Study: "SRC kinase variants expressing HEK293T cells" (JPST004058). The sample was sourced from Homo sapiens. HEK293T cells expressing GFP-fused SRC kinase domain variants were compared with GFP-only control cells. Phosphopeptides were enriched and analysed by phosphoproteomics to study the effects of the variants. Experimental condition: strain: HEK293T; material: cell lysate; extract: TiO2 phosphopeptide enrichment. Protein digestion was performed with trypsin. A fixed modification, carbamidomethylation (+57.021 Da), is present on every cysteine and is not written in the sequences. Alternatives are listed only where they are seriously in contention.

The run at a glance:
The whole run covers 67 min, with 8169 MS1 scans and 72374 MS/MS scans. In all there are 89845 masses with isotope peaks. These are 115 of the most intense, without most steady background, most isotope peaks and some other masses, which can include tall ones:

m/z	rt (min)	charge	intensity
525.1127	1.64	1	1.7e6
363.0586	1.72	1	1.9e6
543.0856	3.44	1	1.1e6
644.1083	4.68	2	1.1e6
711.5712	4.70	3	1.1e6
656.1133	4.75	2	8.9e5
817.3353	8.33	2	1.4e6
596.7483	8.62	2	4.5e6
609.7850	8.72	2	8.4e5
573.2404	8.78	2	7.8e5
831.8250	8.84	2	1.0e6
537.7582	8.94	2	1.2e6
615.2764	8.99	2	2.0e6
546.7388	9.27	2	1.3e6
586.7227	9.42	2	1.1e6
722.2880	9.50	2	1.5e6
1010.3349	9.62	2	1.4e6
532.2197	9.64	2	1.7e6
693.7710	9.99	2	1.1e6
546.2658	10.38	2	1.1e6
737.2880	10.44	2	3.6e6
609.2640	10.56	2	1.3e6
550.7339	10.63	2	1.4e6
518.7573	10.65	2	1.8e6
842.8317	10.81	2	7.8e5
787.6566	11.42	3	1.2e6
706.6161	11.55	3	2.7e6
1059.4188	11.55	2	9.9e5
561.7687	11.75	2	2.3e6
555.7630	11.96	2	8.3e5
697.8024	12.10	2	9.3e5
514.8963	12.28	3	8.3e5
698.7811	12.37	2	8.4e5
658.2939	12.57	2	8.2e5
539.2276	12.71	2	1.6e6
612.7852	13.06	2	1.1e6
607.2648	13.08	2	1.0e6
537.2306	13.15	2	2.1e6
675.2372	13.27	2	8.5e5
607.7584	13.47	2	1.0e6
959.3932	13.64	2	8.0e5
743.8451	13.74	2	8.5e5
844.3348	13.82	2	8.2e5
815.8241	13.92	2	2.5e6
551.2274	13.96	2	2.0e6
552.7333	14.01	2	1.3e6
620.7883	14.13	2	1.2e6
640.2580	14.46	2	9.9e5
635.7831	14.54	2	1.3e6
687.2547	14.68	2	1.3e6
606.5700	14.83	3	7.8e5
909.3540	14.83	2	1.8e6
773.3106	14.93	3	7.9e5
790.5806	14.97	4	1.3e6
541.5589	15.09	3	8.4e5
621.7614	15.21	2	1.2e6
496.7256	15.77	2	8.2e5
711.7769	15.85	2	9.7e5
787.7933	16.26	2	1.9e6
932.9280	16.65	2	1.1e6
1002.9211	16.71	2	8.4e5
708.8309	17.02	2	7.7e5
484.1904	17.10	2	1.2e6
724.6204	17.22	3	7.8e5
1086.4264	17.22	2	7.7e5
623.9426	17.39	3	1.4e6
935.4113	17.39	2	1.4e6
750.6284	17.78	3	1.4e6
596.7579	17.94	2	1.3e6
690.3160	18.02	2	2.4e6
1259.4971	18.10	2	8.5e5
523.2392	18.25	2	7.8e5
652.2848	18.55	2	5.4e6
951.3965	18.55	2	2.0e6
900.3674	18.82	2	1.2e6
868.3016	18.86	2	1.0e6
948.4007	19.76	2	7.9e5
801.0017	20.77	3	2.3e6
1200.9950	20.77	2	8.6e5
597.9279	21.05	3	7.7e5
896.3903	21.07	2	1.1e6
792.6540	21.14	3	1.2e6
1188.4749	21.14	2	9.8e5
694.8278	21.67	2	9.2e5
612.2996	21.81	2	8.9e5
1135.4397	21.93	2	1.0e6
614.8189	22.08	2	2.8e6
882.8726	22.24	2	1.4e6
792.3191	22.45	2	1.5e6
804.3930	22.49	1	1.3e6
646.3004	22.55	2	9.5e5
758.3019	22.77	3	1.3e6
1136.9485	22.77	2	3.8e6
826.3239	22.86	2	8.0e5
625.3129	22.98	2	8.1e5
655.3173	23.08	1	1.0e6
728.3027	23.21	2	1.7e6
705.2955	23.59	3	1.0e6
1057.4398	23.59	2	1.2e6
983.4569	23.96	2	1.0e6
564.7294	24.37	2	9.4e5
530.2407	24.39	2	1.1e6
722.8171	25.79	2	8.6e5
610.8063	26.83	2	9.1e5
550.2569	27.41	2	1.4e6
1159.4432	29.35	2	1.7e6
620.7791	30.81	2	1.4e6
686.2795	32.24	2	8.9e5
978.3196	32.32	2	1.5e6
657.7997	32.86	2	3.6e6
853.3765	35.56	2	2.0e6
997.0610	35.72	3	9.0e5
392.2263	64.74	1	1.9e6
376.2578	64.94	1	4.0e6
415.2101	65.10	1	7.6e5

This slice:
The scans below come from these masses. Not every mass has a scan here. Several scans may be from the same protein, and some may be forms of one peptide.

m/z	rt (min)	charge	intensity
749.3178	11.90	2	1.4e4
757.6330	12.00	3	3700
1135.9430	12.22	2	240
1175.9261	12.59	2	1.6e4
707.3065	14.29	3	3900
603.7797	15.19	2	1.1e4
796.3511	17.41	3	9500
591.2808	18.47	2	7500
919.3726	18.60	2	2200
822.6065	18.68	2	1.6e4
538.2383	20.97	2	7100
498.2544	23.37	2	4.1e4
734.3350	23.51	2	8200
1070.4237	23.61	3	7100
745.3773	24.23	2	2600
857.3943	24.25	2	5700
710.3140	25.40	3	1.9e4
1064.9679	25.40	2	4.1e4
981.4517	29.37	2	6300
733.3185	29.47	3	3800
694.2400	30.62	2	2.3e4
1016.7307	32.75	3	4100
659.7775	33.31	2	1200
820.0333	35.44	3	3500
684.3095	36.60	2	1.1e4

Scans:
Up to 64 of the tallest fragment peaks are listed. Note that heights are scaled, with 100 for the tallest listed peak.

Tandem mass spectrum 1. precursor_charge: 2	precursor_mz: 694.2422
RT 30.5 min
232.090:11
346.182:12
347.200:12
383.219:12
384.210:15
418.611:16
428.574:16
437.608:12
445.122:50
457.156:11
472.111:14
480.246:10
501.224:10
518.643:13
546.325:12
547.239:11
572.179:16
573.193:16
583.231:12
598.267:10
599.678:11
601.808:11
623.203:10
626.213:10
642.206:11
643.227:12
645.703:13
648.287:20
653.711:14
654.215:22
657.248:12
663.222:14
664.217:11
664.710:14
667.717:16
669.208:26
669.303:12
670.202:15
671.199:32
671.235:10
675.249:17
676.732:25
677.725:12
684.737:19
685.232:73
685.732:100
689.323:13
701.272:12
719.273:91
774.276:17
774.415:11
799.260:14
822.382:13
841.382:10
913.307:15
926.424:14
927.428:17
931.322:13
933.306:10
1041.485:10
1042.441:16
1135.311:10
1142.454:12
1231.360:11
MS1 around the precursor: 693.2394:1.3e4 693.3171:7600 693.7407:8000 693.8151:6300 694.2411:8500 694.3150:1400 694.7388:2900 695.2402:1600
Annotated peaks: none made
Candidate peptides: not identified

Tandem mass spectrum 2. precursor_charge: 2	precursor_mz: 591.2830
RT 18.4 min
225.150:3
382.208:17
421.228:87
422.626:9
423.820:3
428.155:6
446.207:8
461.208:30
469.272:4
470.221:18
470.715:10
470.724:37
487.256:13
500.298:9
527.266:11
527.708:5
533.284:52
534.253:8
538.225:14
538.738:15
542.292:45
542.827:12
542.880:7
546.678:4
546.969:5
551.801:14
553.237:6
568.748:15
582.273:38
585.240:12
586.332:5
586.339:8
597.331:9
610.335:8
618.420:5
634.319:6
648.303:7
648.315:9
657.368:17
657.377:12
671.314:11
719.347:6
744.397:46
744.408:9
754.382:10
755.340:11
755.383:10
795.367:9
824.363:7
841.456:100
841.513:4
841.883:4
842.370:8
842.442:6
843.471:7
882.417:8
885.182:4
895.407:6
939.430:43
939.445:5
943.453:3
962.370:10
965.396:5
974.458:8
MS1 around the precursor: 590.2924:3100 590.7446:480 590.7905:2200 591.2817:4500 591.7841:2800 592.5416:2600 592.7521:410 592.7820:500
Annotated peaks: 585.24 [y4], 755.34 [y6], 842.37 [y7], 939.43 [y8], 470.22 [y8++], 597.33 [b6], 487.26 [y4-H3PO4], 586.33 [y5-H3PO4], 657.37 [y6-H3PO4], 744.40 [y7-H3PO4], 824.36 [y7-H2O], 841.46 [y8-H3PO4], 421.23 [y8-H3PO4++], 461.21 [y8-H2O++], 542.29 [p-H3PO4++], 582.27 [p-H2O++]
Candidate peptides: {"ELPSAVS(+79.97)RDK": "99%"}
Protein: Dynamin-1-like protein (DNM1L, O00429)

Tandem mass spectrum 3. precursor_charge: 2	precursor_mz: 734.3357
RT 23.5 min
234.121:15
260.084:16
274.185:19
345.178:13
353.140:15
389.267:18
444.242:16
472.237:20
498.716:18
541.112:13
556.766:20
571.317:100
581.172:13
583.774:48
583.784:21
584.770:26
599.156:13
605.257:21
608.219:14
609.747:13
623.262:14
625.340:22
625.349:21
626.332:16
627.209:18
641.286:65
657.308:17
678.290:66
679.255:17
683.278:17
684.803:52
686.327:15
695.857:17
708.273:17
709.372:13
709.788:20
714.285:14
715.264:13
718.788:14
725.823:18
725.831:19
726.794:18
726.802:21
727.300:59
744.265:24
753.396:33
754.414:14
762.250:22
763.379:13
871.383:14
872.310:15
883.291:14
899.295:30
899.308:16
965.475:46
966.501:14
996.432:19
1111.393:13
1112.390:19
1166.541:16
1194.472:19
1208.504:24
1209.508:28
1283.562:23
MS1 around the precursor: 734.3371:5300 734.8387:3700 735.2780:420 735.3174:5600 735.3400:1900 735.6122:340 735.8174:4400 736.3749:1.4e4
Annotated peaks: 274.19 [y2], 625.34 [y5], 753.40 [y6], 996.43 [y7], 498.72 [y7++], 1166.54 [y9], 583.77 [y9++], 641.29 [y10++], 684.80 [y11++], 472.24 [b5], 715.26 [b6], 1194.47 [b10], 444.24 [a5], 725.82 [p-NH3++], 608.22 [internal-Y(+79.97)QHV]
Candidate peptides: {"VSDGIY(+79.97)QHVDVR": "99%"}
Protein: Transcription elongation factor SPT6 (SUPT6H, Q7KZ85)

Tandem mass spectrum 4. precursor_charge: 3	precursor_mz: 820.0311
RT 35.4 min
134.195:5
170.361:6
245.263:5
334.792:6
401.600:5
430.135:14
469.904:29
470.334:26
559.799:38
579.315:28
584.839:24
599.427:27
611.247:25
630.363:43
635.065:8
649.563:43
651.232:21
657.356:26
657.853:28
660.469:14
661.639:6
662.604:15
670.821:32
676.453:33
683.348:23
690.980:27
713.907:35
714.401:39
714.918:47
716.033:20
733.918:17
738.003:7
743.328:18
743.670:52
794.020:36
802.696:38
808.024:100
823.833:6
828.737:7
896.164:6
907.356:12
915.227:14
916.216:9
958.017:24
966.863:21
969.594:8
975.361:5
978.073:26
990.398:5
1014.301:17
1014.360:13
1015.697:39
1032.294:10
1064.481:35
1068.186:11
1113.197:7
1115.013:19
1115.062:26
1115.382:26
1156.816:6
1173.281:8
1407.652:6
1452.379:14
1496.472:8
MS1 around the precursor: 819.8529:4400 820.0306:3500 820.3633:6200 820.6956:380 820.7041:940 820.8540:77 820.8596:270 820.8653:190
Annotated peaks: 579.32 [y10++], 657.36 [y12++], 713.91 [y13++], 1032.29 [b7], 915.23 [b6-H2O], 1014.30 [b7-H2O], 657.85 [y12++ 13C]
Candidate peptides: {"ETTY(+79.97)Y(+79.97)DVLGVKPNATQEELK": "55%"}
Protein: DnaJ homolog subfamily A member 1 (DNAJA1, P31689), if the peptide is right

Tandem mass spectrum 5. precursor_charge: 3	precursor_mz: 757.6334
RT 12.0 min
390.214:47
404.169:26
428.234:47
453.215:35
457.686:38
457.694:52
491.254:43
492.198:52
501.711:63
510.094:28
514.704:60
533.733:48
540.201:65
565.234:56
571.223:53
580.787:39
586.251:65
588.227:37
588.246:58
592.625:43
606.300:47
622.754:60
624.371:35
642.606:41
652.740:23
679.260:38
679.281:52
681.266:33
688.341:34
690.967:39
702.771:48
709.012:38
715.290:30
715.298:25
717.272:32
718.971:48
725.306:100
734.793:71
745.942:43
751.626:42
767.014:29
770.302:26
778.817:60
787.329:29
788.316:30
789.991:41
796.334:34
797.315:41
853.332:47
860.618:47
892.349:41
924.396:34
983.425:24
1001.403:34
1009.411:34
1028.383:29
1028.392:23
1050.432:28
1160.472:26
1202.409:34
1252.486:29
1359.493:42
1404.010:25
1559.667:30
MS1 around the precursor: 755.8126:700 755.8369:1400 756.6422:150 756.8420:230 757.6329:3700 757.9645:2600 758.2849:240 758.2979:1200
Annotated peaks: 390.21 [y4], 491.25 [y5], 715.29 [y7], 457.69 [y9++], 1001.40 [y10], 565.23 [y11++], 622.75 [y12++], 853.33 [b8], 679.26 [b13++], 778.82 [b15++], 688.34 [y8-H3PO4], 492.20 [y10-H2O++], 1252.49 [b12-H2O], 770.30 [b15-NH3++], 892.35 [b18-H3PO4++], 751.63 [p-H2O+++]
Candidate peptides: {"HLDGEEDGSSDQSQAS(+79.97)GTTGGR": "85%"}
Protein: Melanoma-associated antigen D2 (MAGED2, Q9UNF1)

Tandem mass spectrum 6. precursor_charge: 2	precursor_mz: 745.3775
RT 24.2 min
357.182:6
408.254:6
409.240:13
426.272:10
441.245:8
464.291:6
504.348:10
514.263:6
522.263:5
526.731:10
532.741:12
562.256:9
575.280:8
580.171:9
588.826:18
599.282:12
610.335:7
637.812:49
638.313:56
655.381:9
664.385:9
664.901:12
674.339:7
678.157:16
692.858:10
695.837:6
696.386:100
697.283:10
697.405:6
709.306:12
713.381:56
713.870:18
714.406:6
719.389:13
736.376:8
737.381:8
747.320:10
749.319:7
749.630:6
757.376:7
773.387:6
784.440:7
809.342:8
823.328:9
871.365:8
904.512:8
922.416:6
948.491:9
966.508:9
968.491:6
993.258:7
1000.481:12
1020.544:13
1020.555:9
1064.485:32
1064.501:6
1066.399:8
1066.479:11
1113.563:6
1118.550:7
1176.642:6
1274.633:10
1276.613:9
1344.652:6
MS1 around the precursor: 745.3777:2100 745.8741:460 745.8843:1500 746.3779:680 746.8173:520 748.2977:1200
Annotated peaks: 1064.49 [y9], 532.74 [y9++], 1274.63 [y11], 637.81 [y11++], 426.27 [b4], 1118.55 [b10], 441.25 [y4-H3PO4], 966.51 [y9-H3PO4], 1000.48 [y9-CH4SO], 1176.64 [y11-H3PO4], 588.83 [y11-H3PO4++], 692.86 [y12-H2O++], 408.25 [b4-H2O], 409.24 [b4-NH3], 1020.56 [b10-H3PO4], 599.28 [b11-H2O++], 696.39 [p-H3PO4++], 713.38 [p-CH4SO++], 736.38 [p-H2O++], 638.31 [y11++ 13C]
Candidate peptides: {"SKPIPIM(+15.99)PAS(+79.97)PQK": "90%"}
Protein: Dynamin-1-like protein (DNM1L, O00429)

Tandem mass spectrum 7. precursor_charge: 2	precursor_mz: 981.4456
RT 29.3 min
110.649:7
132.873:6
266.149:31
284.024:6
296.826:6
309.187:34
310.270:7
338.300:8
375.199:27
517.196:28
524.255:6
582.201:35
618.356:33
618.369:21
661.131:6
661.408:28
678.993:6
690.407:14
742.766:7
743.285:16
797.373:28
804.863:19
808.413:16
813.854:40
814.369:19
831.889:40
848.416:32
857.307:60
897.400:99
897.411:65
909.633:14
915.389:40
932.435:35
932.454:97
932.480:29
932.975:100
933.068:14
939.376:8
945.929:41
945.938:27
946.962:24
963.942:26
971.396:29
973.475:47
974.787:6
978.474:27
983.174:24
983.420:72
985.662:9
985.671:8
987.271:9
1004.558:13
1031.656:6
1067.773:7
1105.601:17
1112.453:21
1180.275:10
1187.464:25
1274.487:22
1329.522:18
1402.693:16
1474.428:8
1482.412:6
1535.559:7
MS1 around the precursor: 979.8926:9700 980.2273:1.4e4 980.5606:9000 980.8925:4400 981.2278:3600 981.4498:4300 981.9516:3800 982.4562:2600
Annotated peaks: 375.20 [y3], 743.29 [y6], 857.31 [y7], 897.41 [y17++], 945.93 [y18++], 266.15 [b3], 618.36 [b7], 1004.56 [b11], 1105.60 [b12], 804.86 [y15-NH3++], 848.42 [y17-H3PO4++], 1402.69 [b15-H2O], 932.45 [p-H3PO4++]
Candidate peptides: {"APPAPLAASEVTNSNS(+79.97)AER": "60%", "APPAPLAASEVTNS(+79.97)NSAER": "15%", "APPAPLAAS(+79.97)EVTNSNSAER": "10%", "APPAPLAASEVT(+79.97)NSNSAER": "5%"}
Protein: Inner nuclear membrane protein Man1 (LEMD3, Q9Y2U8)

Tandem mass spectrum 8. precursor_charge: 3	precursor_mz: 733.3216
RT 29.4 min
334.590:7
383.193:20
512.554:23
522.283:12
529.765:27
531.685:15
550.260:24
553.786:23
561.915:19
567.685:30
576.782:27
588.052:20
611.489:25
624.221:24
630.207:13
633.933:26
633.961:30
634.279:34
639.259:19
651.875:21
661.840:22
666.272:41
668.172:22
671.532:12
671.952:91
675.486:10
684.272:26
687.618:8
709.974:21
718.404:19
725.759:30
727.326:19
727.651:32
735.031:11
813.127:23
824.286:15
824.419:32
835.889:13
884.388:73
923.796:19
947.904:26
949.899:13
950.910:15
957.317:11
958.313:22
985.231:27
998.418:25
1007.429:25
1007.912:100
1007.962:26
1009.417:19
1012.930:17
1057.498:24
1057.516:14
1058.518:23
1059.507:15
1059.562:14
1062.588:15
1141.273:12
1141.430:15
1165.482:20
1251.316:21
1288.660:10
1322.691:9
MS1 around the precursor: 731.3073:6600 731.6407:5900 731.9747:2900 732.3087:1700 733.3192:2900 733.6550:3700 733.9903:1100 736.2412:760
Annotated peaks: 1057.52 [y9], 1322.69 [y11], 661.84 [y11++], 884.39 [y14++], 949.90 [y15++], 1007.43 [y16++], 671.95 [y16+++], 1141.43 [b9], 684.27 [b11++], 998.42 [y16-H2O++], 727.33 [p-H2O+++], 727.65 [p-NH3+++]
Candidate peptides: {"ALDMSY(+79.97)DHKPEDEVELAR": "90%"}
Protein: Protein phosphatase 1G (PPM1G, O15355)

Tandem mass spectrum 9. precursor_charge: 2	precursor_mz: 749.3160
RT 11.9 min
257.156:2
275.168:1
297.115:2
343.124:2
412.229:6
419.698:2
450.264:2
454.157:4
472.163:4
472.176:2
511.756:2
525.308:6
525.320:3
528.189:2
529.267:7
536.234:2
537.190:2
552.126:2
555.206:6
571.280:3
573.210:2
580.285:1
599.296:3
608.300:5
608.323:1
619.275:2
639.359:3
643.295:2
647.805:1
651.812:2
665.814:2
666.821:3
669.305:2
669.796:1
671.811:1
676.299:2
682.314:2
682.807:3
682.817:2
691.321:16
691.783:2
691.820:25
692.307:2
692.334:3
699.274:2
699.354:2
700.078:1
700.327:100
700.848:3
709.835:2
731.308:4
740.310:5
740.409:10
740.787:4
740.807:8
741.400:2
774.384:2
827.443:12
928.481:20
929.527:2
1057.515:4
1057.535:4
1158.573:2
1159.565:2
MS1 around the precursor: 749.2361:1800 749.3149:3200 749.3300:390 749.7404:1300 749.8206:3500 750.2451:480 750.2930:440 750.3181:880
Annotated peaks: 275.17 [y2], 412.23 [y3], 525.32 [y4], 639.36 [y5], 740.41 [y6], 827.44 [y7], 928.48 [y8], 1057.54 [y9], 529.27 [y9++], 1158.57 [y10], 608.30 [y11++], 665.81 [y12++], 571.28 [y10-NH3++], 599.30 [y11-H2O++], 343.12 [b4-H3PO4], 472.16 [b5-H3PO4], 552.13 [b5-H2O], 573.21 [b6-H3PO4], 700.33 [p-H3PO4++], 740.31 [p-H2O++], 740.81 [p-NH3++]
Candidate peptides: {"S(+79.97)DGTETSTNLHQK": "99%"}
Protein: Prolyl endopeptidase (PREP, P48147)

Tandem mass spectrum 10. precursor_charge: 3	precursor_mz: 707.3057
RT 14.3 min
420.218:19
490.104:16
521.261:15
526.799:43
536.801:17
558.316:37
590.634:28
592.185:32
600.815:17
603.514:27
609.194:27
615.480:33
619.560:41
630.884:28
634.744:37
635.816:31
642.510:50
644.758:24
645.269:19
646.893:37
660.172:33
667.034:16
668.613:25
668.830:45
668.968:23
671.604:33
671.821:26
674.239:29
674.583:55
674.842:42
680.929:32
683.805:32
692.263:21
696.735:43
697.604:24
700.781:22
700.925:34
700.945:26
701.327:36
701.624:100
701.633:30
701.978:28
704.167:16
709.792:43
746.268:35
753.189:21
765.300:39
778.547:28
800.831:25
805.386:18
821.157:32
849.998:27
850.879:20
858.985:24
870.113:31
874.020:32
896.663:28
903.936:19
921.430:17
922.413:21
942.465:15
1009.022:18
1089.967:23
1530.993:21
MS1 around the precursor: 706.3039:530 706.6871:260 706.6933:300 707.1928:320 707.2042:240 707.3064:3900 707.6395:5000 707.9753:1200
Annotated peaks: 420.22 [y4], 521.26 [y5], 921.43 [y9], 558.32 [b4], 700.78 [b11++], 634.74 [b10-H2O++], 692.26 [b11-NH3++], 701.63 [p-NH3+++]
Candidate peptides: {"KRSWSS(+79.97)EEESNQATGTSR": "40%", "KRSWS(+79.97)SEEESNQATGTSR": "30%", "KRS(+79.97)WSSEEESNQATGTSR": "15%"}
Protein: F-box DNA helicase 1 (FBH1, Q8NFZ0)

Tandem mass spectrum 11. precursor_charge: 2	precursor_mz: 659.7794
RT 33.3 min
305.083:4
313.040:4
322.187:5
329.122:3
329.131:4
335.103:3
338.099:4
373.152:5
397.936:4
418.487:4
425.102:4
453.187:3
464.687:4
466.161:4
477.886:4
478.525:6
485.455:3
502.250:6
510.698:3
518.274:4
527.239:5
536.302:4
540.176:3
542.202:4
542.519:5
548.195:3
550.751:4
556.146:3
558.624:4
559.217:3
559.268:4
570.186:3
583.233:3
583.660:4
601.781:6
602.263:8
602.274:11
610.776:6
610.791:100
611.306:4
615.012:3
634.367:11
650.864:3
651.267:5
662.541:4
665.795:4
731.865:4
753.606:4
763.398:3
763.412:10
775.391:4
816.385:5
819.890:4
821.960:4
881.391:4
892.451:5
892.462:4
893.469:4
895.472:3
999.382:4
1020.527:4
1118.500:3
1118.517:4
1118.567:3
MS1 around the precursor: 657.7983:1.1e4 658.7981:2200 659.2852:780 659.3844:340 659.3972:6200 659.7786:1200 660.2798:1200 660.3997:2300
Annotated peaks: 322.19 [y2], 634.37 [y5], 763.41 [y6], 892.45 [y7], 556.15 [b4], 518.27 [y4-NH3], 502.25 [y8-NH3++], 329.13 [b3-H3PO4], 610.79 [p-H3PO4++], 651.27 [p-NH3++]
Candidate peptides: {"MS(+79.97)QEEVNVFR": "99%"}
Protein: Probable ATP-dependent RNA helicase DDX46 (DDX46, Q7L014)

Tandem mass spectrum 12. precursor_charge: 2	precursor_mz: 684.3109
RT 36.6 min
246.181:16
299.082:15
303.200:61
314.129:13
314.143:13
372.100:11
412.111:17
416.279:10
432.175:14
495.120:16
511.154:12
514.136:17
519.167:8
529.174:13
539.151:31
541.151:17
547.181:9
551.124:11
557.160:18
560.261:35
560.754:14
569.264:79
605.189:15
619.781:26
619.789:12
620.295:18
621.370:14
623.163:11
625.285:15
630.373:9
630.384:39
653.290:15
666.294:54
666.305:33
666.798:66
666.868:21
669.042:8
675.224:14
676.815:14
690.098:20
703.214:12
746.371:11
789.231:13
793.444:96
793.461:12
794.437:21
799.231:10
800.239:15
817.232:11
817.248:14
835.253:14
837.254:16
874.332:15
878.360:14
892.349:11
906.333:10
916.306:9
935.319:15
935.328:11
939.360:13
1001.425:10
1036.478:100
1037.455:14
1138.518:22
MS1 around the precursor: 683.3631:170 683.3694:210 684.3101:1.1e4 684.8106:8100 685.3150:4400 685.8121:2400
Annotated peaks: 246.18 [y2], 303.20 [y3], 630.38 [y6], 793.44 [y7], 1036.48 [y8], 569.26 [y9++], 619.79 [y10++], 560.26 [y9-H2O++], 560.75 [y9-NH3++], 314.13 [b3-H2O], 557.16 [b4-H2O], 835.25 [b6-H2O], 620.30 [y10++ 13C]
Candidate peptides: {"ETTY(+79.97)YDVLGVK": "99%"}
Protein: DnaJ homolog subfamily A member 1 (DNAJA1, P31689)

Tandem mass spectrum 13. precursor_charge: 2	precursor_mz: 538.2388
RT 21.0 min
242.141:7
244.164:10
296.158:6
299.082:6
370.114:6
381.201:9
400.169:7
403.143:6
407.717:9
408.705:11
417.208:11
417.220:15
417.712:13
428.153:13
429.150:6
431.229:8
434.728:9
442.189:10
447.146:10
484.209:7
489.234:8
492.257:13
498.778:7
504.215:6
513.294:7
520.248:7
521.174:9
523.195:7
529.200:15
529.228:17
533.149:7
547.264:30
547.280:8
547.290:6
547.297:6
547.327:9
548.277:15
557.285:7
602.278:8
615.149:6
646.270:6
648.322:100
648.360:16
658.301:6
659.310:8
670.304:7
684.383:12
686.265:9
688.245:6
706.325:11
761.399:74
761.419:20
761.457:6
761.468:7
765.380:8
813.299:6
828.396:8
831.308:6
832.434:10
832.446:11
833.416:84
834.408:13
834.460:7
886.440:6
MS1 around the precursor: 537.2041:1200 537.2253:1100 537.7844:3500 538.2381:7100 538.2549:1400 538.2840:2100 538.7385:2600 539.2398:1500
Annotated peaks: 547.26 [y5], 648.32 [y6], 761.40 [y7], 381.20 [y7++], 832.45 [y8], 428.15 [b3], 529.20 [b4], 407.72 [y8-H2O++], 400.17 [a3], 529.23 [p-H2O++], 403.14 [internal-TGDE]
Candidate peptides: {"Y(+79.97)ALTGDEVK": "99%"}
Protein: Small ribosomal subunit protein eS4, X isoform (RPS4X, P62701) (or a close relative)

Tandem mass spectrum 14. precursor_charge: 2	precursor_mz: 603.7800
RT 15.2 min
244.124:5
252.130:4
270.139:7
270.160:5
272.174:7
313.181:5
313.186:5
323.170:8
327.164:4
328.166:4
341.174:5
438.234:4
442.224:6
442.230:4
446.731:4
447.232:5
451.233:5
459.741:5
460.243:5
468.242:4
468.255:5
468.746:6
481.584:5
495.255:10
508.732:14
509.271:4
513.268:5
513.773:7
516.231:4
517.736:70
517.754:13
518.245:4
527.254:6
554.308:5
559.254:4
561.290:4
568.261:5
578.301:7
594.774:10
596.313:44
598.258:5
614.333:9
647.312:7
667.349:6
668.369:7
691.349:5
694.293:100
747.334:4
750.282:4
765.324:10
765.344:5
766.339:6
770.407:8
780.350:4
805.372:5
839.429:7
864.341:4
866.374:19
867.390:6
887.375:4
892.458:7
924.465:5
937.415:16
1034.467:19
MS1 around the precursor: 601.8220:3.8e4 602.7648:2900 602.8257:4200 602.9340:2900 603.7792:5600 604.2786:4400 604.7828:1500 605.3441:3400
Annotated peaks: 272.17 [y2], 694.29 [y6], 765.32 [y7], 866.37 [y8], 937.42 [y9], 1034.47 [y10], 517.74 [y10++], 568.26 [y11++], 442.23 [b5], 513.27 [b6], 667.35 [b8], 596.31 [y6-H3PO4], 839.43 [y9-H3PO4], 468.75 [y10-H3PO4++], 508.73 [y10-H2O++], 559.25 [y11-H2O++], 252.13 [b3-H2O], 323.17 [b4-H2O], 495.26 [b6-H2O], 594.77 [p-H2O++], 438.23 [internal-PATAP]
Candidate peptides: {"ATPATAPGTS(+79.97)PR": "90%", "ATPATAPGT(+79.97)SPR": "10%"}
Protein: Arf-GAP with GTPase, ANK repeat and PH domain-containing protein 3 (AGAP3, Q96P47)

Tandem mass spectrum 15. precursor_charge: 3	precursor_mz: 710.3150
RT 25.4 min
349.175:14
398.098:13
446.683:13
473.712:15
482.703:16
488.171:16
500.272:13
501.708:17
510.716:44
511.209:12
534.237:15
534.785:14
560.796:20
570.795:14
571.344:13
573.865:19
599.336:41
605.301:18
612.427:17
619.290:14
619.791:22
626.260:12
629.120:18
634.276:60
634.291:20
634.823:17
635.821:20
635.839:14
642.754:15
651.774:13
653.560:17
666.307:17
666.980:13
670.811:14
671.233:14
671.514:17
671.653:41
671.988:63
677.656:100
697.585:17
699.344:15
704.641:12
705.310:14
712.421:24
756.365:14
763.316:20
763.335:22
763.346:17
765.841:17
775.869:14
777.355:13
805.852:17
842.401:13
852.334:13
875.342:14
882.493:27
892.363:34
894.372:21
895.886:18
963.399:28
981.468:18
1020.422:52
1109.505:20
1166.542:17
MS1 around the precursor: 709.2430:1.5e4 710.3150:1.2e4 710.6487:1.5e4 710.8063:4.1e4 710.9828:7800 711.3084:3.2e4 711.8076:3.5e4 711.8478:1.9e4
Annotated peaks: 349.18 [y3], 634.28 [y6], 763.32 [y7], 892.36 [y8], 446.68 [y8++], 963.40 [y9], 1020.42 [y10], 510.72 [y10++], 500.27 [b4], 599.34 [b5], 712.42 [b6], 1109.51 [b9], 1166.54 [b10], 619.29 [b11++], 875.34 [y8-NH3], 501.71 [y10-H2O++], 882.49 [b8-H3PO4], 534.79 [b10-H3PO4++], 634.82 [b12-H3PO4++], 699.34 [b13-H3PO4++], 756.37 [b14-H3PO4++], 571.34 [a5], 677.66 [p-H3PO4+++], 704.64 [p-NH3+++], 398.10 [internal-S(+79.97)TE]
Candidate peptides: {"KLEEVLS(+79.97)TEGAEENGNSDK": "90%", "KLEEVLST(+79.97)EGAEENGNSDK": "5%"}
Protein: Protein phosphatase 1G (PPM1G, O15355)

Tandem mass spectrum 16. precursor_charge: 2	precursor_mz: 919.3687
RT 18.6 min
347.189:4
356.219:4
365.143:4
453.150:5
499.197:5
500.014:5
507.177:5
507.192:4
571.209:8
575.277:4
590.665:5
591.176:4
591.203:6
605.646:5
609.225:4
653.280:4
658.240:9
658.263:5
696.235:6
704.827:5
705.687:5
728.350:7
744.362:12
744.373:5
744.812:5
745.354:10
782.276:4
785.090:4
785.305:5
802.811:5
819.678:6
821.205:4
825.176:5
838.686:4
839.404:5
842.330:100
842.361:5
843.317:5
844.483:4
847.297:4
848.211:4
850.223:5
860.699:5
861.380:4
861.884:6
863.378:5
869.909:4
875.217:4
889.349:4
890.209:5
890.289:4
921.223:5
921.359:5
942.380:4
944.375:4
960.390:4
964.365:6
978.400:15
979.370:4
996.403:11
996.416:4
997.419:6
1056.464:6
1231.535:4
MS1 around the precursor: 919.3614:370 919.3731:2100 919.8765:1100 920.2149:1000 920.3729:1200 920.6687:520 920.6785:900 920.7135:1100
Annotated peaks: 571.21 [y4], 658.24 [y5], 842.33 [y7], 1056.46 [y9], 507.18 [b4], 782.28 [b7], 996.42 [b9], 744.36 [y7-H3PO4], 978.40 [b9-H2O], 979.37 [b9-NH3]
Candidate peptides: {"MSQCTSSTIPSSS(+79.97)QEK": "60%", "MSQCTSSTIPSS(+79.97)SQEK": "20%", "MSQCTSSTIPS(+79.97)SSQEK": "5%"}
Protein: Nuclear receptor coactivator 3 (NCOA3, Q9Y6Q9)

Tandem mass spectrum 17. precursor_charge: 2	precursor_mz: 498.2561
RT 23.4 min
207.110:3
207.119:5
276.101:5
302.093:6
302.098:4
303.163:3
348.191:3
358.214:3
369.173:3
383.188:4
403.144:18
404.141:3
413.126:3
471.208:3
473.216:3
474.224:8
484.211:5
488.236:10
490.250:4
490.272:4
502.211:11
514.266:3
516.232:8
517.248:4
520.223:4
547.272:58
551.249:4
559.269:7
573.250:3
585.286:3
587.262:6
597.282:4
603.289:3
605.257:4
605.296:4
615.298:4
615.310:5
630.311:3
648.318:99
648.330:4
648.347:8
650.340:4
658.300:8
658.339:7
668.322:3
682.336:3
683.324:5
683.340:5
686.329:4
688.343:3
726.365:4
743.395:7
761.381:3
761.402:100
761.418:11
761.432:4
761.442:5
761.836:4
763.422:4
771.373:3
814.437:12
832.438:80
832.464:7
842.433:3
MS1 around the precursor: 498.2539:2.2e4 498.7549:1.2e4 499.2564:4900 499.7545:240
Relative to scan 13, this peptide measures about 79.97 Da lighter. Recurring here: that scan's y5, y6, y7 and y8. Shifted by that mass: that scan's b3 to 348.19.
Annotated peaks: 490.25 [y4], 547.27 [y5], 648.32 [y6], 761.40 [y7], 832.44 [y8], 348.19 [b3], 630.31 [y6-H2O], 743.40 [y7-H2O], 207.11 [a2], 302.10 [internal-GDE], 403.14 [internal-TGDE]
Candidate peptides: {"YALTGDEVK": "99%"}
Protein: Small ribosomal subunit protein eS4, X isoform (RPS4X, P62701) (or a close relative)

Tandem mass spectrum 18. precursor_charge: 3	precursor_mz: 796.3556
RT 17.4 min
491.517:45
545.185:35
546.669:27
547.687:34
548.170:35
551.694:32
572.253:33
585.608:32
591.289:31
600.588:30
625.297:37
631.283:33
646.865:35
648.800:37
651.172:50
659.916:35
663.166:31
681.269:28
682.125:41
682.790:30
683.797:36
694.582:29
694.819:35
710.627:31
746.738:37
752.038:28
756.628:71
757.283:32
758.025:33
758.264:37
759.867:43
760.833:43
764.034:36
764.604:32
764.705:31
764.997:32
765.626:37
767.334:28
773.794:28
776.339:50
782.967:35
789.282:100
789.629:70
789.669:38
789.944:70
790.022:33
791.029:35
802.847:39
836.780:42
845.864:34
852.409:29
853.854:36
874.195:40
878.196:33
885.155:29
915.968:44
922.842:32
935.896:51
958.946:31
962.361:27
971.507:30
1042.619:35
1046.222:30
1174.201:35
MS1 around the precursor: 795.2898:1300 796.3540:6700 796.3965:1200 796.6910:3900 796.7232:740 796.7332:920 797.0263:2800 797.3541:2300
Annotated peaks: 625.30 [y13++], 682.79 [b12++]
Candidate peptides: {"NEKPTQS(+79.97)VSSPEATSGSTGSVEK": "25%", "NEKPT(+79.97)QSVSSPEATSGSTGSVEK": "15%", "NEKPTQSVSS(+79.97)PEATSGSTGSVEK": "10%", "NEKPTQSVS(+79.97)SPEATSGSTGSVEK": "5%"}
Protein: Histone-lysine N-methyltransferase NSD3 (NSD3, Q9BZ95), if the peptide is right

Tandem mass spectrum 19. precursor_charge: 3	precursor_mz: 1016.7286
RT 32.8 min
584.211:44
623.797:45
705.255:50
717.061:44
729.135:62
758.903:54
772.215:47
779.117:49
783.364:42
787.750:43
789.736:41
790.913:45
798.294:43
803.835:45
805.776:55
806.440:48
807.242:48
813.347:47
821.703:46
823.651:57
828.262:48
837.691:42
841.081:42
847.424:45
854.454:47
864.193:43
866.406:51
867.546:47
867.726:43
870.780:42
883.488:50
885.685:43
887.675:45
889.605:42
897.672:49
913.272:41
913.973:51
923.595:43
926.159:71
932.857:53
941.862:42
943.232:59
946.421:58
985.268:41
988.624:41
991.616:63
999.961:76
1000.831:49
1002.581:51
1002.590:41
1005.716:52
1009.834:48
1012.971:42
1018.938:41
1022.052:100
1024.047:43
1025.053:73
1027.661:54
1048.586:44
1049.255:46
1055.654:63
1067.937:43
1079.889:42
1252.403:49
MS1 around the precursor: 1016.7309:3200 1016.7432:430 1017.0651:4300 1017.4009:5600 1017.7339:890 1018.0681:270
Annotated peaks: none made
Candidate peptides: no confident match

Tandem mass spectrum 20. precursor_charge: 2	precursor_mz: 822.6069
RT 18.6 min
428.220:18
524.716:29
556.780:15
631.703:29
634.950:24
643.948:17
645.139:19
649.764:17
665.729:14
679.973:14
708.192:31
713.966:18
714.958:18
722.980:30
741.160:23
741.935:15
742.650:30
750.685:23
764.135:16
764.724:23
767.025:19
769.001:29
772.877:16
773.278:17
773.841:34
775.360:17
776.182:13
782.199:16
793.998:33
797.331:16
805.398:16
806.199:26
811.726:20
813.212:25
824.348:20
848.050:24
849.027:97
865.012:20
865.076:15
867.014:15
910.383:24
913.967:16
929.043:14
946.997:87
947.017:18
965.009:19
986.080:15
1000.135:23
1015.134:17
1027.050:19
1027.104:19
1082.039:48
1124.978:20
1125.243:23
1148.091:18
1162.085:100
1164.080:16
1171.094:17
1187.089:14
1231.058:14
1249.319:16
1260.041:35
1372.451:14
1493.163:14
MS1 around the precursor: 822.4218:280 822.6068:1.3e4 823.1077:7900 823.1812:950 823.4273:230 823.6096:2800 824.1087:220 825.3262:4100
Annotated peaks: none made
Candidate peptides: none found

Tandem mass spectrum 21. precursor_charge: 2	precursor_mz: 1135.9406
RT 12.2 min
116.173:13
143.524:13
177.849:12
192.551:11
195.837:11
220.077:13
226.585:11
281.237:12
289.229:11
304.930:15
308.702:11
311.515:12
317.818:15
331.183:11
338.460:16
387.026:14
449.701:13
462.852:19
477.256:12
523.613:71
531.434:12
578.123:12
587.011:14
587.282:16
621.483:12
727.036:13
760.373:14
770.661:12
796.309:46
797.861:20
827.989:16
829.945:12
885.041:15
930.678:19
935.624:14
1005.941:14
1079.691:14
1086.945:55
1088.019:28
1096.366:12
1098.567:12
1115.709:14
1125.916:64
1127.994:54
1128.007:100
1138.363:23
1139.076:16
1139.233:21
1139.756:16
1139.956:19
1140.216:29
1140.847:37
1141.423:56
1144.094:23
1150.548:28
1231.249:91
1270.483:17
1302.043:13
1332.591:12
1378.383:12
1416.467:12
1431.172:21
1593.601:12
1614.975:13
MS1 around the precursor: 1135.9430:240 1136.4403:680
Annotated peaks: 796.31 [b7], 1270.48 [b12], 1086.95 [p-H3PO4++]
Candidate peptides: {"HLDGEEDGSSDQSQAS(+79.97)GTTGGR": "20%", "HLDGEEDGSSDQS(+79.97)QASGTTGGR": "15%", "HLDGEEDGSSDQSQASGTT(+79.97)GGR": "10%", "HLDGEEDGSSDQSQASGT(+79.97)TGGR": "10%"}
Protein: Melanoma-associated antigen D2 (MAGED2, Q9UNF1), if the peptide is right

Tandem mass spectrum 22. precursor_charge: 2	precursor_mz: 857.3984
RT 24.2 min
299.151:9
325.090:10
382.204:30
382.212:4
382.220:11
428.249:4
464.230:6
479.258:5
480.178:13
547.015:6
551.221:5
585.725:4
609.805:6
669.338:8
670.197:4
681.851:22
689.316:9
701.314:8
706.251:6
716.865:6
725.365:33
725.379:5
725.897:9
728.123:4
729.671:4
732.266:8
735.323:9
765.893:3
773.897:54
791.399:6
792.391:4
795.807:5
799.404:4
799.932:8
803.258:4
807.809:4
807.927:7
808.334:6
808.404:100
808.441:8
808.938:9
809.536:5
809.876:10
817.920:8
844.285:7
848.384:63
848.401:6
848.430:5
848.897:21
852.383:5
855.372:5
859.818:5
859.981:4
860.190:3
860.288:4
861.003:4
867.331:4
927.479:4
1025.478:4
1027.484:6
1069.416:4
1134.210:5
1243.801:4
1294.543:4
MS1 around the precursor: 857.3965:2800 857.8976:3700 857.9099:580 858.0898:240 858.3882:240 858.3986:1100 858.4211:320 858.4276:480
Annotated peaks: 689.32 [y6], 852.38 [y7], 681.85 [y12++], 725.37 [y13++], 773.90 [y14++], 480.18 [b4], 1025.48 [b9], 716.87 [y13-NH3++], 382.21 [b4-H3PO4], 479.26 [b5-H3PO4], 927.48 [b9-H3PO4], 808.40 [p-H3PO4++], 848.38 [p-H2O++], 848.90 [p-NH3++]
Candidate peptides: {"S(+79.97)PSKPTLAYPESNSR": "99%"}
Protein: Centrosomal protein of 57 kDa (CEP57, Q86XR8)

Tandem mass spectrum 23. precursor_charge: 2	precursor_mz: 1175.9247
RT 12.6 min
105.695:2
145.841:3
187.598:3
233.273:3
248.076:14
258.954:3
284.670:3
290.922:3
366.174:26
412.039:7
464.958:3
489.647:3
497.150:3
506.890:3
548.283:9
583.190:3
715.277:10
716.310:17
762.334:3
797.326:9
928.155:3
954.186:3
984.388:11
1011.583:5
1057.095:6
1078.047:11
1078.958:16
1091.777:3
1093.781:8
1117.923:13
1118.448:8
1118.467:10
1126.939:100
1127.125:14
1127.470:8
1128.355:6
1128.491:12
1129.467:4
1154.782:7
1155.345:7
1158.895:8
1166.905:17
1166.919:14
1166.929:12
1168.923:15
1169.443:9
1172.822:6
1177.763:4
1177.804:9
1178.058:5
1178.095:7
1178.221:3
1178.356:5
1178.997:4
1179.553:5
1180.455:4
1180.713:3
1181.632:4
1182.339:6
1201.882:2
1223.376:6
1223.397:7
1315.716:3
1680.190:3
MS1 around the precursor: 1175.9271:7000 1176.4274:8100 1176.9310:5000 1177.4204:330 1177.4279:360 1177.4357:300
Annotated peaks: 548.28 [y6], 715.28 [y7], 1129.47 [y11], 366.17 [b3], 984.39 [y10-NH3], 1126.94 [p-H3PO4++], 1166.92 [p-H2O++]
Candidate peptides: {"HLDGEEDGSS(+79.97)DQSQAS(+79.97)GTTGGR": "35%", "HLDGEEDGS(+79.97)SDQSQAS(+79.97)GTTGGR": "10%"}
Protein: Melanoma-associated antigen D2 (MAGED2, Q9UNF1), if the peptide is right

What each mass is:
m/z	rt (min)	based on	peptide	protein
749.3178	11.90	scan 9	S(+79.97)DGTETSTNLHQK	PREP
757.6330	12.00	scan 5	HLDGEEDGSSDQSQAS(+79.97)GTTGGR	MAGED2
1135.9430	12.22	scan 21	HLDGEEDGSSDQSQAS(+79.97)GTTGGR (only a guess)	MAGED2, if the peptide is right
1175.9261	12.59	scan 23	HLDGEEDGSS(+79.97)DQSQAS(+79.97)GTTGGR (only a guess)	MAGED2, if the peptide is right
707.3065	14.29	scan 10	KRSWSS(+79.97)EEESNQATGTSR (site uncertain)	FBH1
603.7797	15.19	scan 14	ATPATAPGTS(+79.97)PR (site uncertain)	AGAP3
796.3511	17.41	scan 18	NEKPTQS(+79.97)VSSPEATSGSTGSVEK (only a guess)	NSD3, if the peptide is right
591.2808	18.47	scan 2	ELPSAVS(+79.97)RDK	DNM1L
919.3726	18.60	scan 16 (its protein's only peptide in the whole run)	MSQCTSSTIPSSS(+79.97)QEK (site uncertain)	NCOA3 (rests on one peptide)
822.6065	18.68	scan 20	unlabelled	-
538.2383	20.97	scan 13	Y(+79.97)ALTGDEVK	RPS4X (or a close relative)
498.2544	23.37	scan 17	YALTGDEVK	RPS4X (or a close relative)
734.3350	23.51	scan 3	VSDGIY(+79.97)QHVDVR	SUPT6H
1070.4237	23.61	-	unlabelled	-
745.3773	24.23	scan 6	SKPIPIM(+15.99)PAS(+79.97)PQK	DNM1L
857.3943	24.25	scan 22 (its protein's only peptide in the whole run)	S(+79.97)PSKPTLAYPESNSR	CEP57 (rests on one peptide)
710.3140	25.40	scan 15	KLEEVLS(+79.97)TEGAEENGNSDK (site uncertain)	PPM1G
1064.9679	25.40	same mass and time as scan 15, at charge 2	KLEEVLS(+79.97)TEGAEENGNSDK (site uncertain)	PPM1G
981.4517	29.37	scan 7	APPAPLAASEVTNSNS(+79.97)AER (site uncertain)	LEMD3
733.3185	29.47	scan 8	ALDMSY(+79.97)DHKPEDEVELAR	PPM1G
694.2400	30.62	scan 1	unlabelled	-
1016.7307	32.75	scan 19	unlabelled	-
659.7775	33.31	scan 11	MS(+79.97)QEEVNVFR	DDX46
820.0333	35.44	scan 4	ETTY(+79.97)Y(+79.97)DVLGVKPNATQEELK (uncertain)	DNAJA1, if the peptide is right
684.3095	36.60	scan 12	ETTY(+79.97)YDVLGVK	DNAJA1

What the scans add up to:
- Scans 2 and 6: 2 peptides of Dynamin-1-like protein (DNM1L, O00429). These scans cover residues 523-532 and 607-619 of its 736 residues.
- Scans 8 and 15: 2 peptides of Protein phosphatase 1G (PPM1G, O15355). These scans cover residues 359-376 and 521-539 of its 546 residues.